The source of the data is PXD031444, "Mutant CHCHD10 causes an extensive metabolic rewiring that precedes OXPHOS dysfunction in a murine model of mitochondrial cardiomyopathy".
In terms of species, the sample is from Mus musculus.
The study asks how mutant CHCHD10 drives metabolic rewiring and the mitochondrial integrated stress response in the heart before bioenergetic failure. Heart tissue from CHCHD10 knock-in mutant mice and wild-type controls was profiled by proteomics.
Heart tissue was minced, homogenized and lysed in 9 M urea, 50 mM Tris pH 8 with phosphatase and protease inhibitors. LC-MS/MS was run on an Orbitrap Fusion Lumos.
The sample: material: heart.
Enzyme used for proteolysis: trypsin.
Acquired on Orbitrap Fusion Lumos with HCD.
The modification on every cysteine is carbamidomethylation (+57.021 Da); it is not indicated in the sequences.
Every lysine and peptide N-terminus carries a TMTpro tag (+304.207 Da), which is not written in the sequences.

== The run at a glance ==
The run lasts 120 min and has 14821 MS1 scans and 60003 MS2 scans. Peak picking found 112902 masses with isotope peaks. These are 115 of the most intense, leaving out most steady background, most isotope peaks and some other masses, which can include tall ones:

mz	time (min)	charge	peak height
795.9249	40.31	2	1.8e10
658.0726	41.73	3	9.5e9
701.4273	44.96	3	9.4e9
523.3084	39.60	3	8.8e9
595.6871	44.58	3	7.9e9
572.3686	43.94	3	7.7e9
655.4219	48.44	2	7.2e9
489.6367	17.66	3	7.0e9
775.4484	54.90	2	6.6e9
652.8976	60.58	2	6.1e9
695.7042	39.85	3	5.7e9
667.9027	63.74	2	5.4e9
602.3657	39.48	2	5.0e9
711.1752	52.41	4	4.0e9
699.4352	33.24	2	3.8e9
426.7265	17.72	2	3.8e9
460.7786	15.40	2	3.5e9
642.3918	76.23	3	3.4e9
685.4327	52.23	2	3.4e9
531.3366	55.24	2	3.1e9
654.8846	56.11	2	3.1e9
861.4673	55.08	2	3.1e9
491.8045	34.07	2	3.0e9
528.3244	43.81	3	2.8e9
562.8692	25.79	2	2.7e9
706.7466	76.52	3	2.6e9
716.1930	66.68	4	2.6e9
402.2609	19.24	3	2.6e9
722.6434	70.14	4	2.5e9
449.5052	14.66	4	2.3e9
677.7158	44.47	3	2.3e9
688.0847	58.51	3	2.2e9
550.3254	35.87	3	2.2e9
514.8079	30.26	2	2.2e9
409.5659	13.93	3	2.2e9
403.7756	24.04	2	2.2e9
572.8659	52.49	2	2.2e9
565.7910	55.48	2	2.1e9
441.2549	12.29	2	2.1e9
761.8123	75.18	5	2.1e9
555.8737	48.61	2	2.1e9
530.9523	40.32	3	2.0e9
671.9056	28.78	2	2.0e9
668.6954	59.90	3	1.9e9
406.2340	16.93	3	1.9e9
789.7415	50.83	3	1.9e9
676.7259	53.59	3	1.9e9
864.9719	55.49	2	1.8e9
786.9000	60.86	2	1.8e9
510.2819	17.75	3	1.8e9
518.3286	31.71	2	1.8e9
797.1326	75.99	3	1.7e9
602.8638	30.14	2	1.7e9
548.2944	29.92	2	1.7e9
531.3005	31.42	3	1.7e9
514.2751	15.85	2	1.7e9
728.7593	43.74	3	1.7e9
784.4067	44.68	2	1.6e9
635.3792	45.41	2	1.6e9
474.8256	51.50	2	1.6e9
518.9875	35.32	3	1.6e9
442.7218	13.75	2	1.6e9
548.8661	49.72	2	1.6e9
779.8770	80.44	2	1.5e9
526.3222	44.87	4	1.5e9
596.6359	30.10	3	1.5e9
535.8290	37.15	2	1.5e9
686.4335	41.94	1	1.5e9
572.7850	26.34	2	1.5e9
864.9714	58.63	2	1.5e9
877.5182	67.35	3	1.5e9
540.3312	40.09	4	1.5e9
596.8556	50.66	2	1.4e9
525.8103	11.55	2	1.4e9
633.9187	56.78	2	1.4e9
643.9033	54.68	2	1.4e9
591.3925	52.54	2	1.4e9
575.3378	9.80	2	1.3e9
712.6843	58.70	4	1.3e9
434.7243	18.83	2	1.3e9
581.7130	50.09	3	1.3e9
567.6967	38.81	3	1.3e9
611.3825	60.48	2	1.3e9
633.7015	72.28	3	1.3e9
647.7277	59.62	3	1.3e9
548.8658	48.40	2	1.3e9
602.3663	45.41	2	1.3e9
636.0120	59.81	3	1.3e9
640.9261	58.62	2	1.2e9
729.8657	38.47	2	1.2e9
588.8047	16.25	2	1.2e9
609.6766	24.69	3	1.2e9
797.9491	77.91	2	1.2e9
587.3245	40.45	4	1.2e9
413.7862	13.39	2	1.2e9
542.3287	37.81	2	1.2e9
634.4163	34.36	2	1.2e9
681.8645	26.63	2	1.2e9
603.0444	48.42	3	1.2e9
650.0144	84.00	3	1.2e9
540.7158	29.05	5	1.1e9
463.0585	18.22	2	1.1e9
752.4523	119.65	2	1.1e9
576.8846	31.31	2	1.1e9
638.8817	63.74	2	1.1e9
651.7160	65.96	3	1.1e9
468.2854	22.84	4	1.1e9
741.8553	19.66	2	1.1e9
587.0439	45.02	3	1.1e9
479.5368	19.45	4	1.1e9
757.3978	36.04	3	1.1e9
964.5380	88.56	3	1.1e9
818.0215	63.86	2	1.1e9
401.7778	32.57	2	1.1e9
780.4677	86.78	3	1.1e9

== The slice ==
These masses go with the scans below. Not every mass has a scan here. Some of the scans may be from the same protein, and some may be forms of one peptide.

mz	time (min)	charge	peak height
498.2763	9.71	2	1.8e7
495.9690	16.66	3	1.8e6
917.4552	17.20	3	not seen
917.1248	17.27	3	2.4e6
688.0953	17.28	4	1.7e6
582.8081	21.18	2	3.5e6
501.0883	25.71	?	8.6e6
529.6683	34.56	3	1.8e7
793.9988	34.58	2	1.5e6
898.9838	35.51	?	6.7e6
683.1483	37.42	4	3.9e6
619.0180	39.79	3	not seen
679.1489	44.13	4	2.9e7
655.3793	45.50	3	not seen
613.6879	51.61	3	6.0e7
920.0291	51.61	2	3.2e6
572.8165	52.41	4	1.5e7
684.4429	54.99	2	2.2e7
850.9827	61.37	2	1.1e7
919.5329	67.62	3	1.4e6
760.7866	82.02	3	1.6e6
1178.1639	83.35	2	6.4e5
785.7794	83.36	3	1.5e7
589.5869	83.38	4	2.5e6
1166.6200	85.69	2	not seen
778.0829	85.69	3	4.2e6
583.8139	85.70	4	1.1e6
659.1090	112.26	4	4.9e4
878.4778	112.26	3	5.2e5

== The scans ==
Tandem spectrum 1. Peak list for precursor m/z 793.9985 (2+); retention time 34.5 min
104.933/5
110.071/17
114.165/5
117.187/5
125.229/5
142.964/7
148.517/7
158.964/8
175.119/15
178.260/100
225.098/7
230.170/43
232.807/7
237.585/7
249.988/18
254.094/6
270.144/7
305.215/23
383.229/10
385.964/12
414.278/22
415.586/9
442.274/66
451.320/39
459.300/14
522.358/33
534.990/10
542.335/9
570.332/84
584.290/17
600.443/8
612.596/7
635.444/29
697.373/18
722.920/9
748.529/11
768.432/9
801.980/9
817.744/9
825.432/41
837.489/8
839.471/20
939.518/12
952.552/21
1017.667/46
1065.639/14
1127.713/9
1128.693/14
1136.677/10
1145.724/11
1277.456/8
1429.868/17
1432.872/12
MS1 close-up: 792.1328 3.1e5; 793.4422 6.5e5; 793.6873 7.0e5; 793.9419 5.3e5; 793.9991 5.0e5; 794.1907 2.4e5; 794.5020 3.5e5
Interpreted peaks:
m/z 451.320: y1
m/z 522.358: y2
m/z 635.444: y3
m/z 748.529: y4
m/z 1017.667: y7
m/z 1145.724: y8
m/z 442.274: b1
m/z 570.332: b2
m/z 768.432: b4
m/z 839.471: b5
m/z 952.552: b6
m/z 1065.639: b7
m/z 1136.677: b8
m/z 1127.713: y8-H2O
m/z 1128.693: y8-NH3
m/z 414.278: a1
m/z 542.335: a2
m/z 270.144: internal PTA
m/z 383.229: internal PTAI
m/z 110.071: imm H
m/z 305.215: tag ion
Proposed peptide: HQPTAIIAK
Assignment confidence: secure, 99%
Alternative assignments: -

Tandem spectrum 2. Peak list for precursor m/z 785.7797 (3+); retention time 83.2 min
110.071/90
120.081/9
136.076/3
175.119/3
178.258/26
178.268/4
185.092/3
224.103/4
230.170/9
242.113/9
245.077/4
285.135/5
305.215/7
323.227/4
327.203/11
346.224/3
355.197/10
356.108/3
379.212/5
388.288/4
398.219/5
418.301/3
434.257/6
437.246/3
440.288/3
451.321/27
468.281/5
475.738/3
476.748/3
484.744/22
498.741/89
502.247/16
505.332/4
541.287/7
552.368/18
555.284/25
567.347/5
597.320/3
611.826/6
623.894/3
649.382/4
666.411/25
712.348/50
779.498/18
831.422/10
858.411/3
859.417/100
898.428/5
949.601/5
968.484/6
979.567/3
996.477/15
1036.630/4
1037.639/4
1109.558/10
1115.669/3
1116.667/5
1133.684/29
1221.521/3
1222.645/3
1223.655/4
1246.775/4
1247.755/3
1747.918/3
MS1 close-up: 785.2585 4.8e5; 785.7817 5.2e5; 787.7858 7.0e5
Interpreted peaks:
m/z 451.321: y1
m/z 552.368: y2
m/z 666.411: y3
m/z 779.498: y4
m/z 949.601: y6
m/z 1036.630: y7
m/z 1133.684: y8
m/z 567.347: y8++
m/z 1246.775: y9
m/z 623.894: y9++
m/z 434.257: b1
m/z 597.320: b2
m/z 712.348: b3
m/z 859.417: b4
m/z 996.477: b5
m/z 498.741: b5++
m/z 1109.558: b6
m/z 555.284: b6++
m/z 1222.645: b7
m/z 611.826: b7++
m/z 649.382: y3-NH3
m/z 1115.669: y8-H2O
m/z 1116.667: y8-NH3
m/z 831.422: a4
m/z 968.484: a5
m/z 185.092: internal PS
m/z 224.103: internal PSG-H2O
m/z 242.113: internal PSG
m/z 285.135: internal FH
m/z 355.197: internal LPSG
m/z 398.219: internal FHL
m/z 468.281: internal PSGII
m/z 110.071: imm H
m/z 120.081: imm F
m/z 136.076: imm Y
m/z 305.215: tag ion
m/z 1037.639: y7 M+1
m/z 1223.655: b7 M+1
Proposed peptide: EYDFHLLPSGIINTK
Assignment confidence: secure, 99%
Alternative assignments: -

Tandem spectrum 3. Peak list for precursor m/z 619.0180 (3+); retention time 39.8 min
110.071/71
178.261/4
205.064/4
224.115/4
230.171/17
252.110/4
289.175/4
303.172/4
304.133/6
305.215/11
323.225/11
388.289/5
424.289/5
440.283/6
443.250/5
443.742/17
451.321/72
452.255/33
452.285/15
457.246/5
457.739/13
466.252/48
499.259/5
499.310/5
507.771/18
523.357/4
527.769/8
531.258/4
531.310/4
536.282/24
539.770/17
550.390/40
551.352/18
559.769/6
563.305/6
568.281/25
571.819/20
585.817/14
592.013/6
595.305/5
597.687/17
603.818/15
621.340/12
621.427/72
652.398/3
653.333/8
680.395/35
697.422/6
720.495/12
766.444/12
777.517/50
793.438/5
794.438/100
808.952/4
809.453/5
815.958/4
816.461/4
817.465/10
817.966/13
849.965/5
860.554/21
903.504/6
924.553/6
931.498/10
Interpreted peaks:
m/z 451.321: y1
m/z 550.390: y2
m/z 621.427: y3
m/z 720.495: y4
m/z 777.517: y5
m/z 924.553: y6
m/z 531.310: y7++
m/z 452.285: b1
m/z 551.352: b2
m/z 680.395: b3
m/z 794.438: b4
m/z 931.498: b5
m/z 466.252: b5++
m/z 539.770: b6++
m/z 568.281: b7++
m/z 653.333: b9++
m/z 860.554: y6-CH4SO
m/z 499.310: y7-CH4SO++
m/z 457.246: b5-H2O++
m/z 457.739: b5-NH3++
m/z 531.258: b6-NH3++
m/z 559.769: b7-NH3++
m/z 424.289: a1
m/z 523.357: a2
m/z 652.398: a3
m/z 766.444: a4
m/z 903.504: a5
m/z 597.687: precursor-CH4SO+++
m/z 205.064: internal M[Oxidation]G
m/z 224.115: internal NH-CO
m/z 252.110: internal NH
m/z 304.133: internal M[Oxidation]GV
m/z 110.071: imm H
m/z 305.215: tag ion
Proposed peptide: FVENHM[Oxidation]GVAVK
Assignment confidence: secure, 99%
Alternative assignments: -

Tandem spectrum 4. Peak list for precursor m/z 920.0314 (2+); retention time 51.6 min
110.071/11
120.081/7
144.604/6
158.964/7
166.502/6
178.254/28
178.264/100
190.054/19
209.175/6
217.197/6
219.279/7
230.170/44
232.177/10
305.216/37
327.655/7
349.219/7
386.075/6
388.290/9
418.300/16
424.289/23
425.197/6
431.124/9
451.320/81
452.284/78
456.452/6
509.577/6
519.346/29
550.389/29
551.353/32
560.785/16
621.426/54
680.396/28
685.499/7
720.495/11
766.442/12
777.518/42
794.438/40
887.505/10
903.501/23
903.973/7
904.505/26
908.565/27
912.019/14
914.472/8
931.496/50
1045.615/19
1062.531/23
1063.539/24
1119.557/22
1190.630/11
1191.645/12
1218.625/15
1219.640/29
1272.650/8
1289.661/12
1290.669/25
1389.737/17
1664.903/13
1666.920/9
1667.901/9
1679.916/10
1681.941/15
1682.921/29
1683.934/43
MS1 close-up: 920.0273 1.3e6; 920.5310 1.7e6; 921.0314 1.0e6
Compared with scan 3, the neutral mass is about 15.98 Da lighter. Shared peaks include that scan's b3, b4, b5, y1, y2, y3, y4 and y5. Moved by the same mass: that scan's y6 to 908.565.
Interpreted peaks:
m/z 451.320: y1
m/z 550.389: y2
m/z 621.426: y3
m/z 720.495: y4
m/z 777.518: y5
m/z 908.565: y6
m/z 1045.615: y7
m/z 452.284: b1
m/z 551.353: b2
m/z 680.396: b3
m/z 794.438: b4
m/z 931.496: b5
m/z 1062.531: b6
m/z 1119.557: b7
m/z 1218.625: b8
m/z 1289.661: b9
m/z 914.472: b5-NH3
m/z 1272.650: b9-NH3
m/z 424.289: a1
m/z 766.442: a4
m/z 903.501: a5
m/z 1190.630: a8
m/z 425.197: internal HMGV
m/z 110.071: imm H
m/z 120.081: imm F
m/z 305.216: tag ion
m/z 904.505: a5 M+1
m/z 1063.539: b6 M+1
Proposed peptide: FVENHMGVAVK
Assignment confidence: secure, 99%
Alternative assignments: -

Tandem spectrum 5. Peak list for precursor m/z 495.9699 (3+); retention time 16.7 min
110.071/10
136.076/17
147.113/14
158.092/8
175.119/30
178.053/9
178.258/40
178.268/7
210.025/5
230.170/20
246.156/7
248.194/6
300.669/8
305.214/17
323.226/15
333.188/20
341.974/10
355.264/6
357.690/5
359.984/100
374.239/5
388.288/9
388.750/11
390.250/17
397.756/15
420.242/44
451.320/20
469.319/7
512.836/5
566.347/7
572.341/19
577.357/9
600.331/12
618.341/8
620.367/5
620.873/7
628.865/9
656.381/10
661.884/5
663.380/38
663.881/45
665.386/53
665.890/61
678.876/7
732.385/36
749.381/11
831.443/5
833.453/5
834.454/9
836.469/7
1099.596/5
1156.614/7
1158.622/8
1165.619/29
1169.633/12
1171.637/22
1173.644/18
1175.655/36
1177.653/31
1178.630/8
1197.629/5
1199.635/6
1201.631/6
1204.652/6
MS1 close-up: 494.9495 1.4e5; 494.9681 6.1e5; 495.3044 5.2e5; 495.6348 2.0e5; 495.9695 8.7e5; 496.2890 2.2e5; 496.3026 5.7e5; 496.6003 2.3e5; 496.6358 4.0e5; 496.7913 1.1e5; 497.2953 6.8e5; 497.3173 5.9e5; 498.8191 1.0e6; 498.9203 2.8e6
Interpreted peaks:
m/z 175.119: y1
m/z 246.156: y2
m/z 333.188: y3
m/z 749.381: y7
m/z 469.319: b3++
m/z 512.836: b4++
m/z 577.357: b5++
m/z 620.873: b6++
m/z 158.092: y1-NH3
m/z 305.214: tag ion
Proposed peptide: KISSESAR
Assignment confidence: probable, 90%
Alternative assignments: -

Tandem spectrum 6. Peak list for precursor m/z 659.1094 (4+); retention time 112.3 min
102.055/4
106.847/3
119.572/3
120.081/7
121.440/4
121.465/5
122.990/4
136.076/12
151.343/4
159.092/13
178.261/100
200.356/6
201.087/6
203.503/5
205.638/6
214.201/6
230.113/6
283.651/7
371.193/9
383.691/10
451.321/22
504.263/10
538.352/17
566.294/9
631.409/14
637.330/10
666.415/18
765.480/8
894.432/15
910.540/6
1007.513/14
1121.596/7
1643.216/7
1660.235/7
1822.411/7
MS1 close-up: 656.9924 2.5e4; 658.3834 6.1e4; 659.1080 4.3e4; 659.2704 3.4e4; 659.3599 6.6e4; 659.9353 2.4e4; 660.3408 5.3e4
Interpreted peaks:
m/z 451.321: y1
m/z 538.352: y2
m/z 666.415: y3
m/z 765.480: y4
m/z 566.294: b2
m/z 637.330: b3
m/z 894.432: b5
m/z 1007.513: b6
m/z 371.193: internal EQI
m/z 102.055: imm E
m/z 136.076: imm Y
Proposed peptide: NM[Oxidation]AEQIIQEIYSQVQSK
Assignment confidence: secure, 99%
Alternative assignments: -

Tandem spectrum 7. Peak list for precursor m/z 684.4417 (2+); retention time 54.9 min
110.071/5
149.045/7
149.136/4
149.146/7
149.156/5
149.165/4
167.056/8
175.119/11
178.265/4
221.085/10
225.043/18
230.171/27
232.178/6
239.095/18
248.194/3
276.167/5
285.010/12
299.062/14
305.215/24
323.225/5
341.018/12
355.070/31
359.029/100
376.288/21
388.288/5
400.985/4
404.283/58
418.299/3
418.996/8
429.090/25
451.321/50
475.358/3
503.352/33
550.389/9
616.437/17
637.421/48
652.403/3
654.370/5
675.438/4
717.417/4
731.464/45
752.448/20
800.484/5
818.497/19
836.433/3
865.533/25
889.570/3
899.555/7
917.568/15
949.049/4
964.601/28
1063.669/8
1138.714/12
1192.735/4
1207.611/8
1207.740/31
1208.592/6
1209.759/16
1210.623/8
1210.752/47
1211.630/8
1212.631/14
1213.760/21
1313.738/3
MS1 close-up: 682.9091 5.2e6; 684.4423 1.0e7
Interpreted peaks:
m/z 451.321: y1
m/z 550.389: y2
m/z 637.421: y3
m/z 752.448: y4
m/z 865.533: y5
m/z 964.601: y6
m/z 404.283: b1
m/z 503.352: b2
m/z 616.437: b3
m/z 731.464: b4
m/z 818.497: b5
m/z 917.568: b6
m/z 800.484: b5-H2O
m/z 899.555: b6-H2O
m/z 376.288: a1
m/z 475.358: a2
m/z 889.570: a6
m/z 675.438: precursor-H2O++
m/z 305.215: tag ion
Proposed peptide: VVLDSVK
Assignment confidence: secure, 99%
Alternative assignments: -

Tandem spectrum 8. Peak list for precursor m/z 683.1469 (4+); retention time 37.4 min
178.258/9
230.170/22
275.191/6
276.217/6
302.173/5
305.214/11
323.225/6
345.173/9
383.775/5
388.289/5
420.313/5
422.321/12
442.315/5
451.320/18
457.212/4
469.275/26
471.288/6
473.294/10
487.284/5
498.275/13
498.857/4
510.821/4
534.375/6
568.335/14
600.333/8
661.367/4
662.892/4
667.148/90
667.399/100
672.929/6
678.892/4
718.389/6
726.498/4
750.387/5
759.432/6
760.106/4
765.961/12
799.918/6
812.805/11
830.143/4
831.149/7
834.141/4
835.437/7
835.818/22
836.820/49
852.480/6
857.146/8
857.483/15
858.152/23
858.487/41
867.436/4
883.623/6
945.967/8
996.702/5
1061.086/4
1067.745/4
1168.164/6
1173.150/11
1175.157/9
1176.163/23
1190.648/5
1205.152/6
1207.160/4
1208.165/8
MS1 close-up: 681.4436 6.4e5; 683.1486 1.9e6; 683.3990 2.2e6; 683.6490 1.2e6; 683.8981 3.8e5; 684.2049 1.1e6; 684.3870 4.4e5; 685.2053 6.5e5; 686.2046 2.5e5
Interpreted peaks:
m/z 451.320: y1
m/z 883.623: y2
m/z 442.315: y2++
m/z 996.702: y3
m/z 498.857: y3++
m/z 1067.745: y4
m/z 534.375: y4++
m/z 672.929: y6++
m/z 765.961: y8++
m/z 760.106: y12+++
m/z 600.333: b5++
m/z 750.387: b8++
m/z 867.436: b10++
m/z 667.148: precursor-CH4SO++++
m/z 678.892: precursor-NH3++++
m/z 305.214: tag ion
m/z 667.399: precursor-CH4SO++++ M+1
Proposed peptide: M[Oxidation]KAEDGENYAIKK
Assignment confidence: probable, 90%
Alternative assignments: -

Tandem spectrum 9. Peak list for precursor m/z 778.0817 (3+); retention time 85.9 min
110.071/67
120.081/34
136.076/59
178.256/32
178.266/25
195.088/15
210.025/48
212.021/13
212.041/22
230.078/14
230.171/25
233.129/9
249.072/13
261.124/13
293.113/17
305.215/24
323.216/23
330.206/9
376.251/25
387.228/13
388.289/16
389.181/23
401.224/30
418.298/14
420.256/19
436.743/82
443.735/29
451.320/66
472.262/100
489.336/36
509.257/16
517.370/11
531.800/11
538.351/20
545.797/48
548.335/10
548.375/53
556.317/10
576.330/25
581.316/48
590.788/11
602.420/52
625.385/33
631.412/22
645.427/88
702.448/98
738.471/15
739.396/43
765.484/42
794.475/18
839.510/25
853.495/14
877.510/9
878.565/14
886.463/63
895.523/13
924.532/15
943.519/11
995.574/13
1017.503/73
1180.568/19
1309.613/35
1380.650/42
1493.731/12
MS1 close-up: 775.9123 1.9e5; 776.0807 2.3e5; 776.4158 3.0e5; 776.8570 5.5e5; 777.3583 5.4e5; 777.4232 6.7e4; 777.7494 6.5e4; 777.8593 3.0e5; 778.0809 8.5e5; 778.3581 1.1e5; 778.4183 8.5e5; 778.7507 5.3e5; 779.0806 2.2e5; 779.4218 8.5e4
Interpreted peaks:
m/z 451.320: y1
m/z 548.375: y2
m/z 645.427: y3
m/z 323.216: y3++
m/z 702.448: y4
m/z 839.510: y5
m/z 420.256: y5++
m/z 576.330: b3
m/z 739.396: b4
m/z 886.463: b5
m/z 1017.503: b6
m/z 1180.568: b7
m/z 1309.613: b8
m/z 1380.650: b9
m/z 1493.731: b10
m/z 548.335: a3
m/z 195.088: internal HG
m/z 293.113: internal YE
m/z 110.071: imm H
m/z 120.081: imm F
m/z 136.076: imm Y
m/z 305.215: tag ion
Proposed peptide: DGVYFMYEALHGPPK
Assignment confidence: secure, 99%
Alternative assignments: -

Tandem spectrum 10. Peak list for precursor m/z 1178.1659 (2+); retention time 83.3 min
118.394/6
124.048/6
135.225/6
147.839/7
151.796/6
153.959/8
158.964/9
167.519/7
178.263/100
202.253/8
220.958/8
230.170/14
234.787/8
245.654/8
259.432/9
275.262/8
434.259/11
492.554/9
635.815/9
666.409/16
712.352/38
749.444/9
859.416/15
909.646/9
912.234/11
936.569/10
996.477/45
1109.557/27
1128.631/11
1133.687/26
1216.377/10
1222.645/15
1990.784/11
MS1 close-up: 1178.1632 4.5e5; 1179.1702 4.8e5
Same neutral mass as scan 2, at another charge and at about the same time. Recurring here: scan 2's b1, b3, b4, b5, b6, b7, y3 and y8.
Interpreted peaks:
m/z 666.409: y3
m/z 1133.687: y8
m/z 434.259: b1
m/z 712.352: b3
m/z 859.416: b4
m/z 996.477: b5
m/z 1109.557: b6
m/z 1222.645: b7
Proposed peptide: EYDFHLLPSGIINTK
Assignment confidence: secure, 99%
Alternative assignments: -

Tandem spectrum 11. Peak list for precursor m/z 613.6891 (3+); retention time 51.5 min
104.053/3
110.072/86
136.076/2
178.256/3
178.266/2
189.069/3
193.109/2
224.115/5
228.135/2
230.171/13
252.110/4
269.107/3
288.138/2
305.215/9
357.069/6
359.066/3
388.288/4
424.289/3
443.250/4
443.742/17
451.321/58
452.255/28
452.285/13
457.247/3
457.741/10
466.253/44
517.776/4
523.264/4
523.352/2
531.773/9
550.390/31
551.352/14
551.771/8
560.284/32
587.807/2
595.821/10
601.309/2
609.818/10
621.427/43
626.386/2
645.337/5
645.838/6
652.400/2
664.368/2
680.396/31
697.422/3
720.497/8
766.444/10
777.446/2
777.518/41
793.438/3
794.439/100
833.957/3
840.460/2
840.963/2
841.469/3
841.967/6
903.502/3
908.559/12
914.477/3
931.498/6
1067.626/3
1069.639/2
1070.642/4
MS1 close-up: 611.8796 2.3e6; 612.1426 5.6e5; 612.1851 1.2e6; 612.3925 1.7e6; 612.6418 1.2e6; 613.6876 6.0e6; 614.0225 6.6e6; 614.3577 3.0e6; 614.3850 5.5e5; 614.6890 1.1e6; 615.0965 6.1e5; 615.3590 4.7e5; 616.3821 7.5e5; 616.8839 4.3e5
Same neutral mass as scan 4, at another charge and at about the same time. The peaks in common include scan 4's b4, b5, y1, y2, y3, y4, y5 and y6.
Interpreted peaks:
m/z 451.321: y1
m/z 550.390: y2
m/z 621.427: y3
m/z 720.497: y4
m/z 777.518: y5
m/z 908.559: y6
m/z 452.285: b1
m/z 551.352: b2
m/z 680.396: b3
m/z 794.439: b4
m/z 931.498: b5
m/z 466.253: b5++
m/z 531.773: b6++
m/z 560.284: b7++
m/z 609.818: b8++
m/z 645.337: b9++
m/z 914.477: b5-NH3
m/z 457.247: b5-H2O++
m/z 457.741: b5-NH3++
m/z 523.264: b6-NH3++
m/z 551.771: b7-NH3++
m/z 601.309: b8-NH3++
m/z 424.289: a1
m/z 652.400: a3
m/z 766.444: a4
m/z 903.502: a5
m/z 189.069: internal MG
m/z 224.115: internal NH-CO
m/z 228.135: internal GVA
m/z 252.110: internal NH
m/z 269.107: internal HM
m/z 288.138: internal MGV
m/z 104.053: imm M
m/z 110.072: imm H
m/z 305.215: tag ion
m/z 645.838: b9++ M+1
Proposed peptide: FVENHMGVAVK
Assignment confidence: secure, 99%
Alternative assignments: -

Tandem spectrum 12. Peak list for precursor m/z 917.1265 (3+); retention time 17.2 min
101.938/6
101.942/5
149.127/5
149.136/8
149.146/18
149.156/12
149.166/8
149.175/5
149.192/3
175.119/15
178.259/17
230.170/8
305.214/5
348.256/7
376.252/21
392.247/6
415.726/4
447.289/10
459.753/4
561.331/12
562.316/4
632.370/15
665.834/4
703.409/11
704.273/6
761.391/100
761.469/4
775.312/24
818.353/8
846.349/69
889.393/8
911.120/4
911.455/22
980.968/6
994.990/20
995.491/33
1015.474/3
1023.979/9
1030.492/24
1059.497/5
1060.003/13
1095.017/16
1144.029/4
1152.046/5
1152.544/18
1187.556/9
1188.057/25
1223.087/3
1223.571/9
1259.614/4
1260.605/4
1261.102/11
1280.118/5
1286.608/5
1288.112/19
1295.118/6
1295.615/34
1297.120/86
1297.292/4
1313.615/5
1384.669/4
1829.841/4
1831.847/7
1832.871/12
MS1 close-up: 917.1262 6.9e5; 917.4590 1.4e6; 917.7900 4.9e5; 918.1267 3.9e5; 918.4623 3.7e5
Interpreted peaks:
m/z 175.119: y1
m/z 761.391: y9
m/z 1030.492: y12
m/z 665.834: y15++
m/z 1831.847: y22
m/z 1023.979: y25++
m/z 1059.497: y26++
m/z 1095.017: y27++
m/z 1187.556: y29++
m/z 376.252: b1
m/z 447.289: b2
m/z 561.331: b3
m/z 632.370: b4
m/z 703.409: b5
m/z 994.990: b21++
m/z 1288.112: b29++
m/z 1313.615: y15-NH3
m/z 1384.669: y16-NH3
m/z 1015.474: y25-NH3++
m/z 1260.605: b13-NH3
m/z 348.256: a1
m/z 911.120: precursor-H2O+++
m/z 911.455: precursor-NH3+++
m/z 305.214: tag ion
m/z 995.491: b21++ M+1
Proposed peptide: AANAASGAGGSSAAAGSRPGDGGSLGSGAR
Assignment confidence: probable, 90%
Alternative assignments: -

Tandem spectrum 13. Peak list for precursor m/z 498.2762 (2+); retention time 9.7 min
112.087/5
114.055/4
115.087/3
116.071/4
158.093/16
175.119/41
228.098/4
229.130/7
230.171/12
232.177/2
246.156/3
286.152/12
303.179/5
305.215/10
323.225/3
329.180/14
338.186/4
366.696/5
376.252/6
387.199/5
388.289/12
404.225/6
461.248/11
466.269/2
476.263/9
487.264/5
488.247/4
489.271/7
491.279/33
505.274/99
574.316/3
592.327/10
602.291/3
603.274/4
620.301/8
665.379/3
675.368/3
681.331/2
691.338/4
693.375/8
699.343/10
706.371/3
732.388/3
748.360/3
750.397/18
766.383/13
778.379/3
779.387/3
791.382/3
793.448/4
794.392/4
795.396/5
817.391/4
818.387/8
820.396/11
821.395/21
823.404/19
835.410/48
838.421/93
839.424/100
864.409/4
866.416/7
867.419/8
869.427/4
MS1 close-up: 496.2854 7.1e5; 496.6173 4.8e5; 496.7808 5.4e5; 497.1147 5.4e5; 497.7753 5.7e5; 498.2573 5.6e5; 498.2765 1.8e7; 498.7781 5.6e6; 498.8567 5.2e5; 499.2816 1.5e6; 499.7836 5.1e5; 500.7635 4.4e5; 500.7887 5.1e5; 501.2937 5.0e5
Interpreted peaks:
m/z 175.119: y1
m/z 246.156: y2
m/z 303.179: y3
m/z 404.225: y4
m/z 505.274: y5
m/z 620.301: y6
m/z 376.252: b1
m/z 491.279: b2
m/z 592.327: b3
m/z 693.375: b4
m/z 750.397: b5
m/z 158.093: y1-NH3
m/z 229.130: y2-NH3
m/z 286.152: y3-NH3
m/z 387.199: y4-NH3
m/z 487.264: y5-H2O
m/z 488.247: y5-NH3
m/z 602.291: y6-H2O
m/z 603.274: y6-NH3
m/z 574.316: b3-H2O
m/z 675.368: b4-H2O
m/z 732.388: b5-H2O
m/z 665.379: a4
m/z 489.271: precursor-H2O++
m/z 112.087: imm R-NH3
m/z 305.215: tag ion
Proposed peptide: ADTTGAR
Assignment confidence: secure, 99%
Alternative assignments: -

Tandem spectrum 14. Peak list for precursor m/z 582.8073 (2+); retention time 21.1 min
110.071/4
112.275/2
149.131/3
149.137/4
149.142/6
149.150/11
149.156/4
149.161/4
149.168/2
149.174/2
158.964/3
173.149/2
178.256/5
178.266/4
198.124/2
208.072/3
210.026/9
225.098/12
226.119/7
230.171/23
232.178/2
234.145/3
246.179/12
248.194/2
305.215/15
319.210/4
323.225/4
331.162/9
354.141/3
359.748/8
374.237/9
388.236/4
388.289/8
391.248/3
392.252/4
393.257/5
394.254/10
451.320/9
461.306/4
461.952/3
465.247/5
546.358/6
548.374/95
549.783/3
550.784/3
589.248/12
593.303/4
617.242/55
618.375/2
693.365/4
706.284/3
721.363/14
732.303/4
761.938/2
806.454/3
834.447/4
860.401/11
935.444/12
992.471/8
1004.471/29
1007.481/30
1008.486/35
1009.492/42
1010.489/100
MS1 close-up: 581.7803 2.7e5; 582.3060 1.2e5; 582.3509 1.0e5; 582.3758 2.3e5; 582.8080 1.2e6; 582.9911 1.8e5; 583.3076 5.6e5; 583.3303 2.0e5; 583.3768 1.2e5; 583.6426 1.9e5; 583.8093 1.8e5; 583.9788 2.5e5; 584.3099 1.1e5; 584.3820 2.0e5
Interpreted peaks:
m/z 331.162: y3
m/z 465.247: b1
m/z 593.303: b2
m/z 721.363: b3
m/z 834.447: b4
m/z 693.365: a3
m/z 806.454: a4
m/z 305.215: tag ion
Proposed peptide: CQQIPQS
Assignment confidence: probable, 90%
Alternative assignments: -

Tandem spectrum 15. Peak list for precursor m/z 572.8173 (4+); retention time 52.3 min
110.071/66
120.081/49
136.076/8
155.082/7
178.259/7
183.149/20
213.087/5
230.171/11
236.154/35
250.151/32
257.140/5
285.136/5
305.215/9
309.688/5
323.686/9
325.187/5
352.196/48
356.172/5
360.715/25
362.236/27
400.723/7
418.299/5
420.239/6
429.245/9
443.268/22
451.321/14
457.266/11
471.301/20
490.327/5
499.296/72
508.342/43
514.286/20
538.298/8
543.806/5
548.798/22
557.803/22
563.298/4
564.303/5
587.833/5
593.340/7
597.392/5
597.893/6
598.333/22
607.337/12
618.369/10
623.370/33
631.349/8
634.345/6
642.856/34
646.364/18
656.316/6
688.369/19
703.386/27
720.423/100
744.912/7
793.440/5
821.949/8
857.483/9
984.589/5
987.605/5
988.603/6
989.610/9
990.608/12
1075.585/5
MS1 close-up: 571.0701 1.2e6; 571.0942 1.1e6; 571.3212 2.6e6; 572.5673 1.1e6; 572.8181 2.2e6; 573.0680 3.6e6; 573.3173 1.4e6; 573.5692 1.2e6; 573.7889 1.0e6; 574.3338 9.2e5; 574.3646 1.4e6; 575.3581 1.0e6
Interpreted peaks:
m/z 451.321: y1
m/z 508.342: y2
m/z 623.370: y3
m/z 720.423: y4
m/z 360.715: y4++
m/z 857.483: y5
m/z 429.245: y5++
m/z 1075.585: y7
m/z 538.298: y7++
m/z 587.833: y8++
m/z 631.349: y9++
m/z 688.369: y10++
m/z 744.912: y11++
m/z 793.440: y12++
m/z 821.949: y13++
m/z 362.236: b1
m/z 499.296: b2
m/z 250.151: b2++
m/z 646.364: b3
m/z 323.686: b3++
m/z 703.386: b4
m/z 352.196: b4++
m/z 400.723: b5++
m/z 457.266: b6++
m/z 514.286: b7++
m/z 557.803: b8++
m/z 607.337: b9++
m/z 642.856: b10++
m/z 420.239: y5-H2O++
m/z 548.798: b8-H2O++
m/z 598.333: b9-H2O++
m/z 634.345: b10-NH3++
m/z 471.301: a2
m/z 618.369: a3
m/z 155.082: internal GP
m/z 213.087: internal PD
m/z 257.140: internal HF-CO
m/z 285.136: internal HF
m/z 325.187: internal PIN
m/z 356.172: internal AFH
m/z 110.071: imm H
m/z 120.081: imm F
m/z 305.215: tag ion
Proposed peptide: GHFGPINSVAFHPDGK
Assignment confidence: secure, 99%
Alternative assignments: -

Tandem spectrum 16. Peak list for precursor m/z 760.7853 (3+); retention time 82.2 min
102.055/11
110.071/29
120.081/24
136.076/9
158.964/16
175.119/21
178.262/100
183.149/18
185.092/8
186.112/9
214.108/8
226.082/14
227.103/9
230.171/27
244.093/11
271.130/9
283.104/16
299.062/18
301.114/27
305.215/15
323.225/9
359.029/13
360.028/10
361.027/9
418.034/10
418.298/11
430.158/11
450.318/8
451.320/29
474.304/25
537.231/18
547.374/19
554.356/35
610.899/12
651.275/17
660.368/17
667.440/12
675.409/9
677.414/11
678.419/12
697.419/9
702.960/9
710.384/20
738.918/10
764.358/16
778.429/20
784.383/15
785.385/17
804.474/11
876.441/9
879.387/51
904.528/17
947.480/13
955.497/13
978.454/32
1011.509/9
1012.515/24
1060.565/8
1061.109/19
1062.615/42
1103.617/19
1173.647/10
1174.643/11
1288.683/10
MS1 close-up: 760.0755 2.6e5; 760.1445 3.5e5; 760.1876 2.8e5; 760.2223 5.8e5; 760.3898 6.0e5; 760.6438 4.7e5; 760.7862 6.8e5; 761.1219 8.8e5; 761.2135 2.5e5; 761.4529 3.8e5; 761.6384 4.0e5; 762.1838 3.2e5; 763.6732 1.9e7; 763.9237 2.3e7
Interpreted peaks:
m/z 175.119: y1
m/z 474.304: y4
m/z 660.368: y6
m/z 876.441: y8
m/z 947.480: y9
m/z 1060.565: y10
m/z 1173.647: y11
m/z 1288.683: y12
m/z 554.356: b5++
m/z 610.899: b6++
m/z 667.440: b7++
m/z 702.960: b8++
m/z 305.215: tag ion
m/z 1174.643: y11 M+1
Proposed peptide: GKVVDLLATDADIVSR
Assignment confidence: secure, 99%
Alternative assignments: -

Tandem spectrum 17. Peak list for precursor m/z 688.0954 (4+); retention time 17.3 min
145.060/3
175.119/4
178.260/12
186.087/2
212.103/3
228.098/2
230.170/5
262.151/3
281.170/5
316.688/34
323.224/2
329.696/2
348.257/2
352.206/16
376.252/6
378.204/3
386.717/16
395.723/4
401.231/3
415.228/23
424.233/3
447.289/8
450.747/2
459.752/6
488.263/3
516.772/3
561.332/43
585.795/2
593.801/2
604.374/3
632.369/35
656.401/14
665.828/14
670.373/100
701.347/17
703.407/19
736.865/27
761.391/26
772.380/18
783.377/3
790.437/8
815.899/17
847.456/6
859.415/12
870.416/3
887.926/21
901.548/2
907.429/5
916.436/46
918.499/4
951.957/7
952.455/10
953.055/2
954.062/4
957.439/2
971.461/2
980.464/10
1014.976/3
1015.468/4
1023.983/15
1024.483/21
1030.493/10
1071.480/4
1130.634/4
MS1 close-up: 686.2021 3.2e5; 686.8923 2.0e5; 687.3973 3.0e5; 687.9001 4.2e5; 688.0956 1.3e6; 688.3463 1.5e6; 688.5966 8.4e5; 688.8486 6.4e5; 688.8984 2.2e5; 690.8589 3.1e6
The same neutral mass as scan 12, in a different charge state and at about the same time. The peaks in common include that scan's b3, b4, b5, y1, y9, y12, y15++ and y25++.
Interpreted peaks:
m/z 175.119: y1
m/z 761.391: y9
m/z 1030.493: y12
m/z 593.801: y13++
m/z 665.828: y15++
m/z 701.347: y16++
m/z 736.865: y17++
m/z 772.380: y18++
m/z 815.899: y19++
m/z 859.415: y20++
m/z 887.926: y21++
m/z 916.436: y22++
m/z 951.957: y23++
m/z 980.464: y24++
m/z 1023.983: y25++
m/z 376.252: b1
m/z 447.289: b2
m/z 561.332: b3
m/z 632.369: b4
m/z 703.407: b5
m/z 790.437: b6
m/z 847.456: b7
m/z 918.499: b8
m/z 907.429: y22-H2O++
m/z 971.461: y24-H2O++
m/z 1015.468: y25-NH3++
m/z 348.257: a1
m/z 604.374: a4
m/z 145.060: internal SG
m/z 186.087: internal AN
m/z 952.455: y23++ M+1
m/z 1024.483: y25++ M+1
Proposed peptide: AANAASGAGGSSAAAGSRPGDGGSLGSGAR
Assignment confidence: secure, 99%
Alternative assignments: -

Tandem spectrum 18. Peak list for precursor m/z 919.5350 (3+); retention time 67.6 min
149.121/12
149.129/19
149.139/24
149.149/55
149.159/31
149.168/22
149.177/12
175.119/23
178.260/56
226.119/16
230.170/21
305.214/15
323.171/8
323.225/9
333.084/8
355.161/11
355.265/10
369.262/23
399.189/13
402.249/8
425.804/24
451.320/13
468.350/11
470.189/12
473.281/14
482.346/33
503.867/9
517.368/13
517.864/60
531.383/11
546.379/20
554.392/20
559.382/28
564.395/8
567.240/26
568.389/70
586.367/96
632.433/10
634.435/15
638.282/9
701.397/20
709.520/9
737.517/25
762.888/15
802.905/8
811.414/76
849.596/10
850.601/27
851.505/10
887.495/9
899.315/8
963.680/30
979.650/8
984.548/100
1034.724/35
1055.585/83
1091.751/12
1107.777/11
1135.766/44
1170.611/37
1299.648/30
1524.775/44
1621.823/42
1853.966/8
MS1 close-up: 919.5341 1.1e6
Interpreted peaks:
m/z 175.119: y1
m/z 402.249: y3
m/z 473.281: y4
m/z 586.367: y5
m/z 701.397: y6
m/z 887.495: y8
m/z 984.548: y9
m/z 1055.585: y10
m/z 1170.611: y11
m/z 1299.648: y12
m/z 1524.775: y14
m/z 762.888: y14++
m/z 1621.823: y15
m/z 811.414: y15++
m/z 737.517: b1
m/z 369.262: b1++
m/z 850.601: b2
m/z 425.804: b2++
m/z 963.680: b3
m/z 482.346: b3++
m/z 1034.724: b4
m/z 517.864: b4++
m/z 1135.766: b5
m/z 568.389: b5++
m/z 851.505: b10++
m/z 802.905: y15-NH3++
m/z 559.382: b5-H2O++
m/z 709.520: a1
m/z 1107.777: a5
m/z 226.119: internal PQ
m/z 323.171: internal PPQ
m/z 355.161: internal PQE
m/z 399.189: internal PSVD
m/z 470.189: internal PQED
m/z 567.240: internal PPQED
m/z 638.282: internal PPQEDA
m/z 305.214: tag ion
Proposed peptide: KILATPPQEDAPSVDIANIR
Assignment confidence: secure, 99%
Alternative assignments: -

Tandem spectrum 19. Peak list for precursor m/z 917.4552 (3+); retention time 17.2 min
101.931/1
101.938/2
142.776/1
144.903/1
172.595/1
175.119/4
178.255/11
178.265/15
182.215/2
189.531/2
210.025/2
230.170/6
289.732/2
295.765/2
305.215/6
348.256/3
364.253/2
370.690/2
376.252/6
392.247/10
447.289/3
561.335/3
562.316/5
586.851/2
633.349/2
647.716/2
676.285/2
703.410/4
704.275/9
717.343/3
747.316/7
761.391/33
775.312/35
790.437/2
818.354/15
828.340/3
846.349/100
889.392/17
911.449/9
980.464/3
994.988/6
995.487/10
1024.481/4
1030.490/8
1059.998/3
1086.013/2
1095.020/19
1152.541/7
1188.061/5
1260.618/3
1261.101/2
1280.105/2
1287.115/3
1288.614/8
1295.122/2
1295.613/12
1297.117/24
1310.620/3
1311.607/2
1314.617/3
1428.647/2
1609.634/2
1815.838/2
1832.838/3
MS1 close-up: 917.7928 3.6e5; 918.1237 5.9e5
Interpreted peaks:
m/z 175.119: y1
m/z 761.391: y9
m/z 1030.490: y12
m/z 980.464: y24++
m/z 1095.020: y27++
m/z 1188.061: y29++
m/z 376.252: b1
m/z 447.289: b2
m/z 562.316: b3
m/z 633.349: b4
m/z 995.487: b21++
m/z 1288.614: b29++
m/z 1086.013: y27-H2O++
m/z 1260.618: b13-H2O
m/z 1280.105: b29-NH3++
m/z 348.256: a1
m/z 911.449: precursor-H2O+++
m/z 305.215: tag ion
Proposed peptide: AAN[Deamidated]AASGAGGSSAAAGSRPGDGGSLGSGAR
Assignment confidence: outside chance, 35%
Alternative assignments: -

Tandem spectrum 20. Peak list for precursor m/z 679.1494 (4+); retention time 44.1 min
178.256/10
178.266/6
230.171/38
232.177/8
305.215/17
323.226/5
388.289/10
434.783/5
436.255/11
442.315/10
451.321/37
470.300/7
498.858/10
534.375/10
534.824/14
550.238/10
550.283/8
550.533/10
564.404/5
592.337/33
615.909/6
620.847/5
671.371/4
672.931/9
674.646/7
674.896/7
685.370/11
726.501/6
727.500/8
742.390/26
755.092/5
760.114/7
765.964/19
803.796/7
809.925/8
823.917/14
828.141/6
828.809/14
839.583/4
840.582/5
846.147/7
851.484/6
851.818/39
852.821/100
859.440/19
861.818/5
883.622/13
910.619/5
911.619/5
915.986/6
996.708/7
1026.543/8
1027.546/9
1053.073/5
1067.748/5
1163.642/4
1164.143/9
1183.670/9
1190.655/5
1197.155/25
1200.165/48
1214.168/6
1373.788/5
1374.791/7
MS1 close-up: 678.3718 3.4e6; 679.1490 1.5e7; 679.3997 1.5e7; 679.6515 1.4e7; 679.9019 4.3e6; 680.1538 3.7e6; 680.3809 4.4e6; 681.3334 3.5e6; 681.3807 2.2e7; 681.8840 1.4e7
Relative to scan 8, this peptide measures about 15.99 Da lighter. Recurring here: scan 8's y2++, y3, y3++, y4, y4++, y6++, y8++ and y12+++. Shifted by that mass, divided by the ion's charge: that scan's b5++ to 592.337, b8++ to 742.390, b10++ to 859.440.
Interpreted peaks:
m/z 451.321: y1
m/z 883.622: y2
m/z 442.315: y2++
m/z 996.708: y3
m/z 498.858: y3++
m/z 1067.748: y4
m/z 534.375: y4++
m/z 615.909: y5++
m/z 672.931: y6++
m/z 765.964: y8++
m/z 760.114: y12+++
m/z 436.255: b1
m/z 434.783: b2++
m/z 470.300: b3++
m/z 534.824: b4++
m/z 1183.670: b5
m/z 592.337: b5++
m/z 620.847: b6++
m/z 685.370: b7++
m/z 742.390: b8++
m/z 823.917: b9++
m/z 859.440: b10++
m/z 915.986: b11++
m/z 755.092: b12+++
m/z 674.646: precursor-H2O++++
m/z 674.896: precursor-NH3++++
m/z 305.215: tag ion
Proposed peptide: MKAEDGENYAIKK
Assignment confidence: secure, 99%
Alternative assignments: -

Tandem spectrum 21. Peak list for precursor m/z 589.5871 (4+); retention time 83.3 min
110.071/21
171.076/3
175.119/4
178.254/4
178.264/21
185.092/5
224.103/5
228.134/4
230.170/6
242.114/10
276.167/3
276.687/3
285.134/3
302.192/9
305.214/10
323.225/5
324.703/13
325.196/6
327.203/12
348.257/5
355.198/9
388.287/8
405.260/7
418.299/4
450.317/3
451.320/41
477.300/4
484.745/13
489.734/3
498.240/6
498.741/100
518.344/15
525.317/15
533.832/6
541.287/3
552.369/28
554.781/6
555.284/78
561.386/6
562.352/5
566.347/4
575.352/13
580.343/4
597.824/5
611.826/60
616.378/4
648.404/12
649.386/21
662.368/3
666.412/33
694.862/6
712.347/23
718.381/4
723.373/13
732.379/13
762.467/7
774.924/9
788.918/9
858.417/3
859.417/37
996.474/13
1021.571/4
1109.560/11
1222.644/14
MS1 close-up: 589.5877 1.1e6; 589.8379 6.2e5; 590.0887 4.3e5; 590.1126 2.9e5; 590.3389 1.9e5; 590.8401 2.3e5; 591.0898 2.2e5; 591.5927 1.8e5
Same neutral mass as scan 2, in a different charge state and at about the same time. Shared peaks include that scan's b5++, b6, b6++, b7, b7++, y1, y2 and y3.
Interpreted peaks:
m/z 451.320: y1
m/z 552.369: y2
m/z 276.687: y2++
m/z 666.412: y3
m/z 712.347: b3
m/z 859.417: b4
m/z 996.474: b5
m/z 498.741: b5++
m/z 1109.560: b6
m/z 555.284: b6++
m/z 1222.644: b7
m/z 611.826: b7++
m/z 732.379: b10++
m/z 788.918: b11++
m/z 648.404: y3-H2O
m/z 649.386: y3-NH3
m/z 324.703: y3-H2O++
m/z 325.196: y3-NH3++
m/z 762.467: y4-NH3
m/z 489.734: b5-H2O++
m/z 694.862: b9-H2O++
m/z 723.373: b10-H2O++
m/z 185.092: internal PS
m/z 224.103: internal PSG-H2O
m/z 228.134: internal IN
m/z 242.114: internal PSG
m/z 285.134: internal FH
m/z 355.198: internal LPSG
m/z 110.071: imm H
m/z 305.214: tag ion
Proposed peptide: EYDFHLLPSGIINTK
Assignment confidence: secure, 99%
Alternative assignments: -

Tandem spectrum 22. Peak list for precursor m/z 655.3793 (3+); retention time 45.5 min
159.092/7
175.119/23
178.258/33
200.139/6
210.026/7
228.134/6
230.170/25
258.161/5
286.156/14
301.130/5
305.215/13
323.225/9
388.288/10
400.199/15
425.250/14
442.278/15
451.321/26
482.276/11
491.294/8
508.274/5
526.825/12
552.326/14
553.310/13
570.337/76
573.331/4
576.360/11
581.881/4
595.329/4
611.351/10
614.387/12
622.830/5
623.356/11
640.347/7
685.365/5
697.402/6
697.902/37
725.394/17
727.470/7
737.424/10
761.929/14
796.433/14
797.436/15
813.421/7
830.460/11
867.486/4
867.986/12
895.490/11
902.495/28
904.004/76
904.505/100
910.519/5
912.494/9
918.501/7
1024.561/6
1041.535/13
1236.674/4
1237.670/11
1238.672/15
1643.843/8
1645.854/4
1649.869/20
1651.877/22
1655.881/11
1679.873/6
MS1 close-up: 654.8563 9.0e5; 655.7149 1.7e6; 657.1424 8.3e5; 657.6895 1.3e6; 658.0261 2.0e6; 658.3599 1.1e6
Interpreted peaks:
m/z 175.119: y1
m/z 442.278: y4
m/z 570.337: y5
m/z 685.365: y6
m/z 813.421: y7
m/z 912.494: y8
m/z 1041.535: y9
m/z 737.424: y10++
m/z 491.294: b1
m/z 526.825: b3++
m/z 576.360: b4++
m/z 697.902: b6++
m/z 761.929: b7++
m/z 425.250: y4-NH3
m/z 553.310: y5-NH3
m/z 830.460: b9-NH3++
m/z 159.092: imm W
m/z 305.215: tag ion
Proposed peptide: WKEVQDQPGLR
Assignment confidence: secure, 99%
Alternative assignments: -

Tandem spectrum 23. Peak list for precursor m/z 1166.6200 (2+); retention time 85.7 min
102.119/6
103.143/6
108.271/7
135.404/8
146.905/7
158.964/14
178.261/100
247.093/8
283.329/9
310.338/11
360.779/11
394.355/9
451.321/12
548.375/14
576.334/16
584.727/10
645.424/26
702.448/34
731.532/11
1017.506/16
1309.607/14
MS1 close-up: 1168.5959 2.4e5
The same neutral mass as scan 9, at another charge and at about the same time. The peaks in common include scan 9's b3, b6, b8, y1, y2, y3 and y4.
Interpreted peaks:
m/z 451.321: y1
m/z 548.375: y2
m/z 645.424: y3
m/z 702.448: y4
m/z 576.334: b3
m/z 1017.506: b6
m/z 1309.607: b8
Proposed peptide: DGVYFMYEALHGPPK
Assignment confidence: secure, 99%
Alternative assignments: -

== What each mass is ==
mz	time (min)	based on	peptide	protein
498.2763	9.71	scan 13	ADTTGAR	Adss1
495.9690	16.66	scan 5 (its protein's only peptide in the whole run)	KISSESAR	Mapk14 (rests on one peptide)
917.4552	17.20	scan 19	AAN[Deamidated]AASGAGGSSAAAGSRPGDGGSLGSGAR (only a guess)	Cdv3, if the peptide is right
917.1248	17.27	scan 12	AANAASGAGGSSAAAGSRPGDGGSLGSGAR	Cdv3
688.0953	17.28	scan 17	AANAASGAGGSSAAAGSRPGDGGSLGSGAR	Cdv3
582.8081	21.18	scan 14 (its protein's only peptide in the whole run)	CQQIPQS	Mvb12b (rests on one peptide)
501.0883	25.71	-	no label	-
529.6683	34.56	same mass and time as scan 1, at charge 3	HQPTAIIAK	Tkt
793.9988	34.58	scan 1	HQPTAIIAK	Tkt
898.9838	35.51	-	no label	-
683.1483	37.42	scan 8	M[Oxidation]KAEDGENYAIKK	Tbca
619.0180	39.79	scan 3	FVENHM[Oxidation]GVAVK	Adss1
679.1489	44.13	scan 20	MKAEDGENYAIKK	Tbca
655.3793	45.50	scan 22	WKEVQDQPGLR	H6pd
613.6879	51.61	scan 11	FVENHMGVAVK	Adss1
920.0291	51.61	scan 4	FVENHMGVAVK	Adss1
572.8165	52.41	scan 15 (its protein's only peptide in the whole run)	GHFGPINSVAFHPDGK	Eif3i (rests on one peptide)
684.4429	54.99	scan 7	VVLDSVK	Tbca
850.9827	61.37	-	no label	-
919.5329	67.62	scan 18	KILATPPQEDAPSVDIANIR	Tkt
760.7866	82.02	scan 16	GKVVDLLATDADIVSR	Adss1
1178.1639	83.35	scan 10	EYDFHLLPSGIINTK	Adss1
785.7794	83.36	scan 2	EYDFHLLPSGIINTK	Adss1
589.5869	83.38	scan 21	EYDFHLLPSGIINTK	Adss1
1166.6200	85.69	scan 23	DGVYFMYEALHGPPK	Adss1
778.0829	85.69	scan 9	DGVYFMYEALHGPPK	Adss1
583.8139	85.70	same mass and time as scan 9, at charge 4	DGVYFMYEALHGPPK	Adss1
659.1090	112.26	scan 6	NM[Oxidation]AEQIIQEIYSQVQSK	Tkt
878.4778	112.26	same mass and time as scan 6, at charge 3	NM[Oxidation]AEQIIQEIYSQVQSK	Tkt

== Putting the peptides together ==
- Scans 1, 6 and 18: 3 peptides of Transketolase (Tkt, P40142). These scans cover residues 233-241, 265-281 and 283-302 of its 623 residues.
- Scans 2, 3, 4, 9, 10, 11, 13, 16, 21 and 23: 5 peptides of Adenylosuccinate synthetase isozyme 1 (Adss1, P28650). These scans cover residues 47-62, 79-93, 234-248, 411-417 and 432-442 of its 457 residues.
- Scans 7, 8 and 20: 2 peptides of Tubulin-specific chaperone A (Tbca, P48428). These scans cover residues 40-52 and 99-105 of its 108 residues.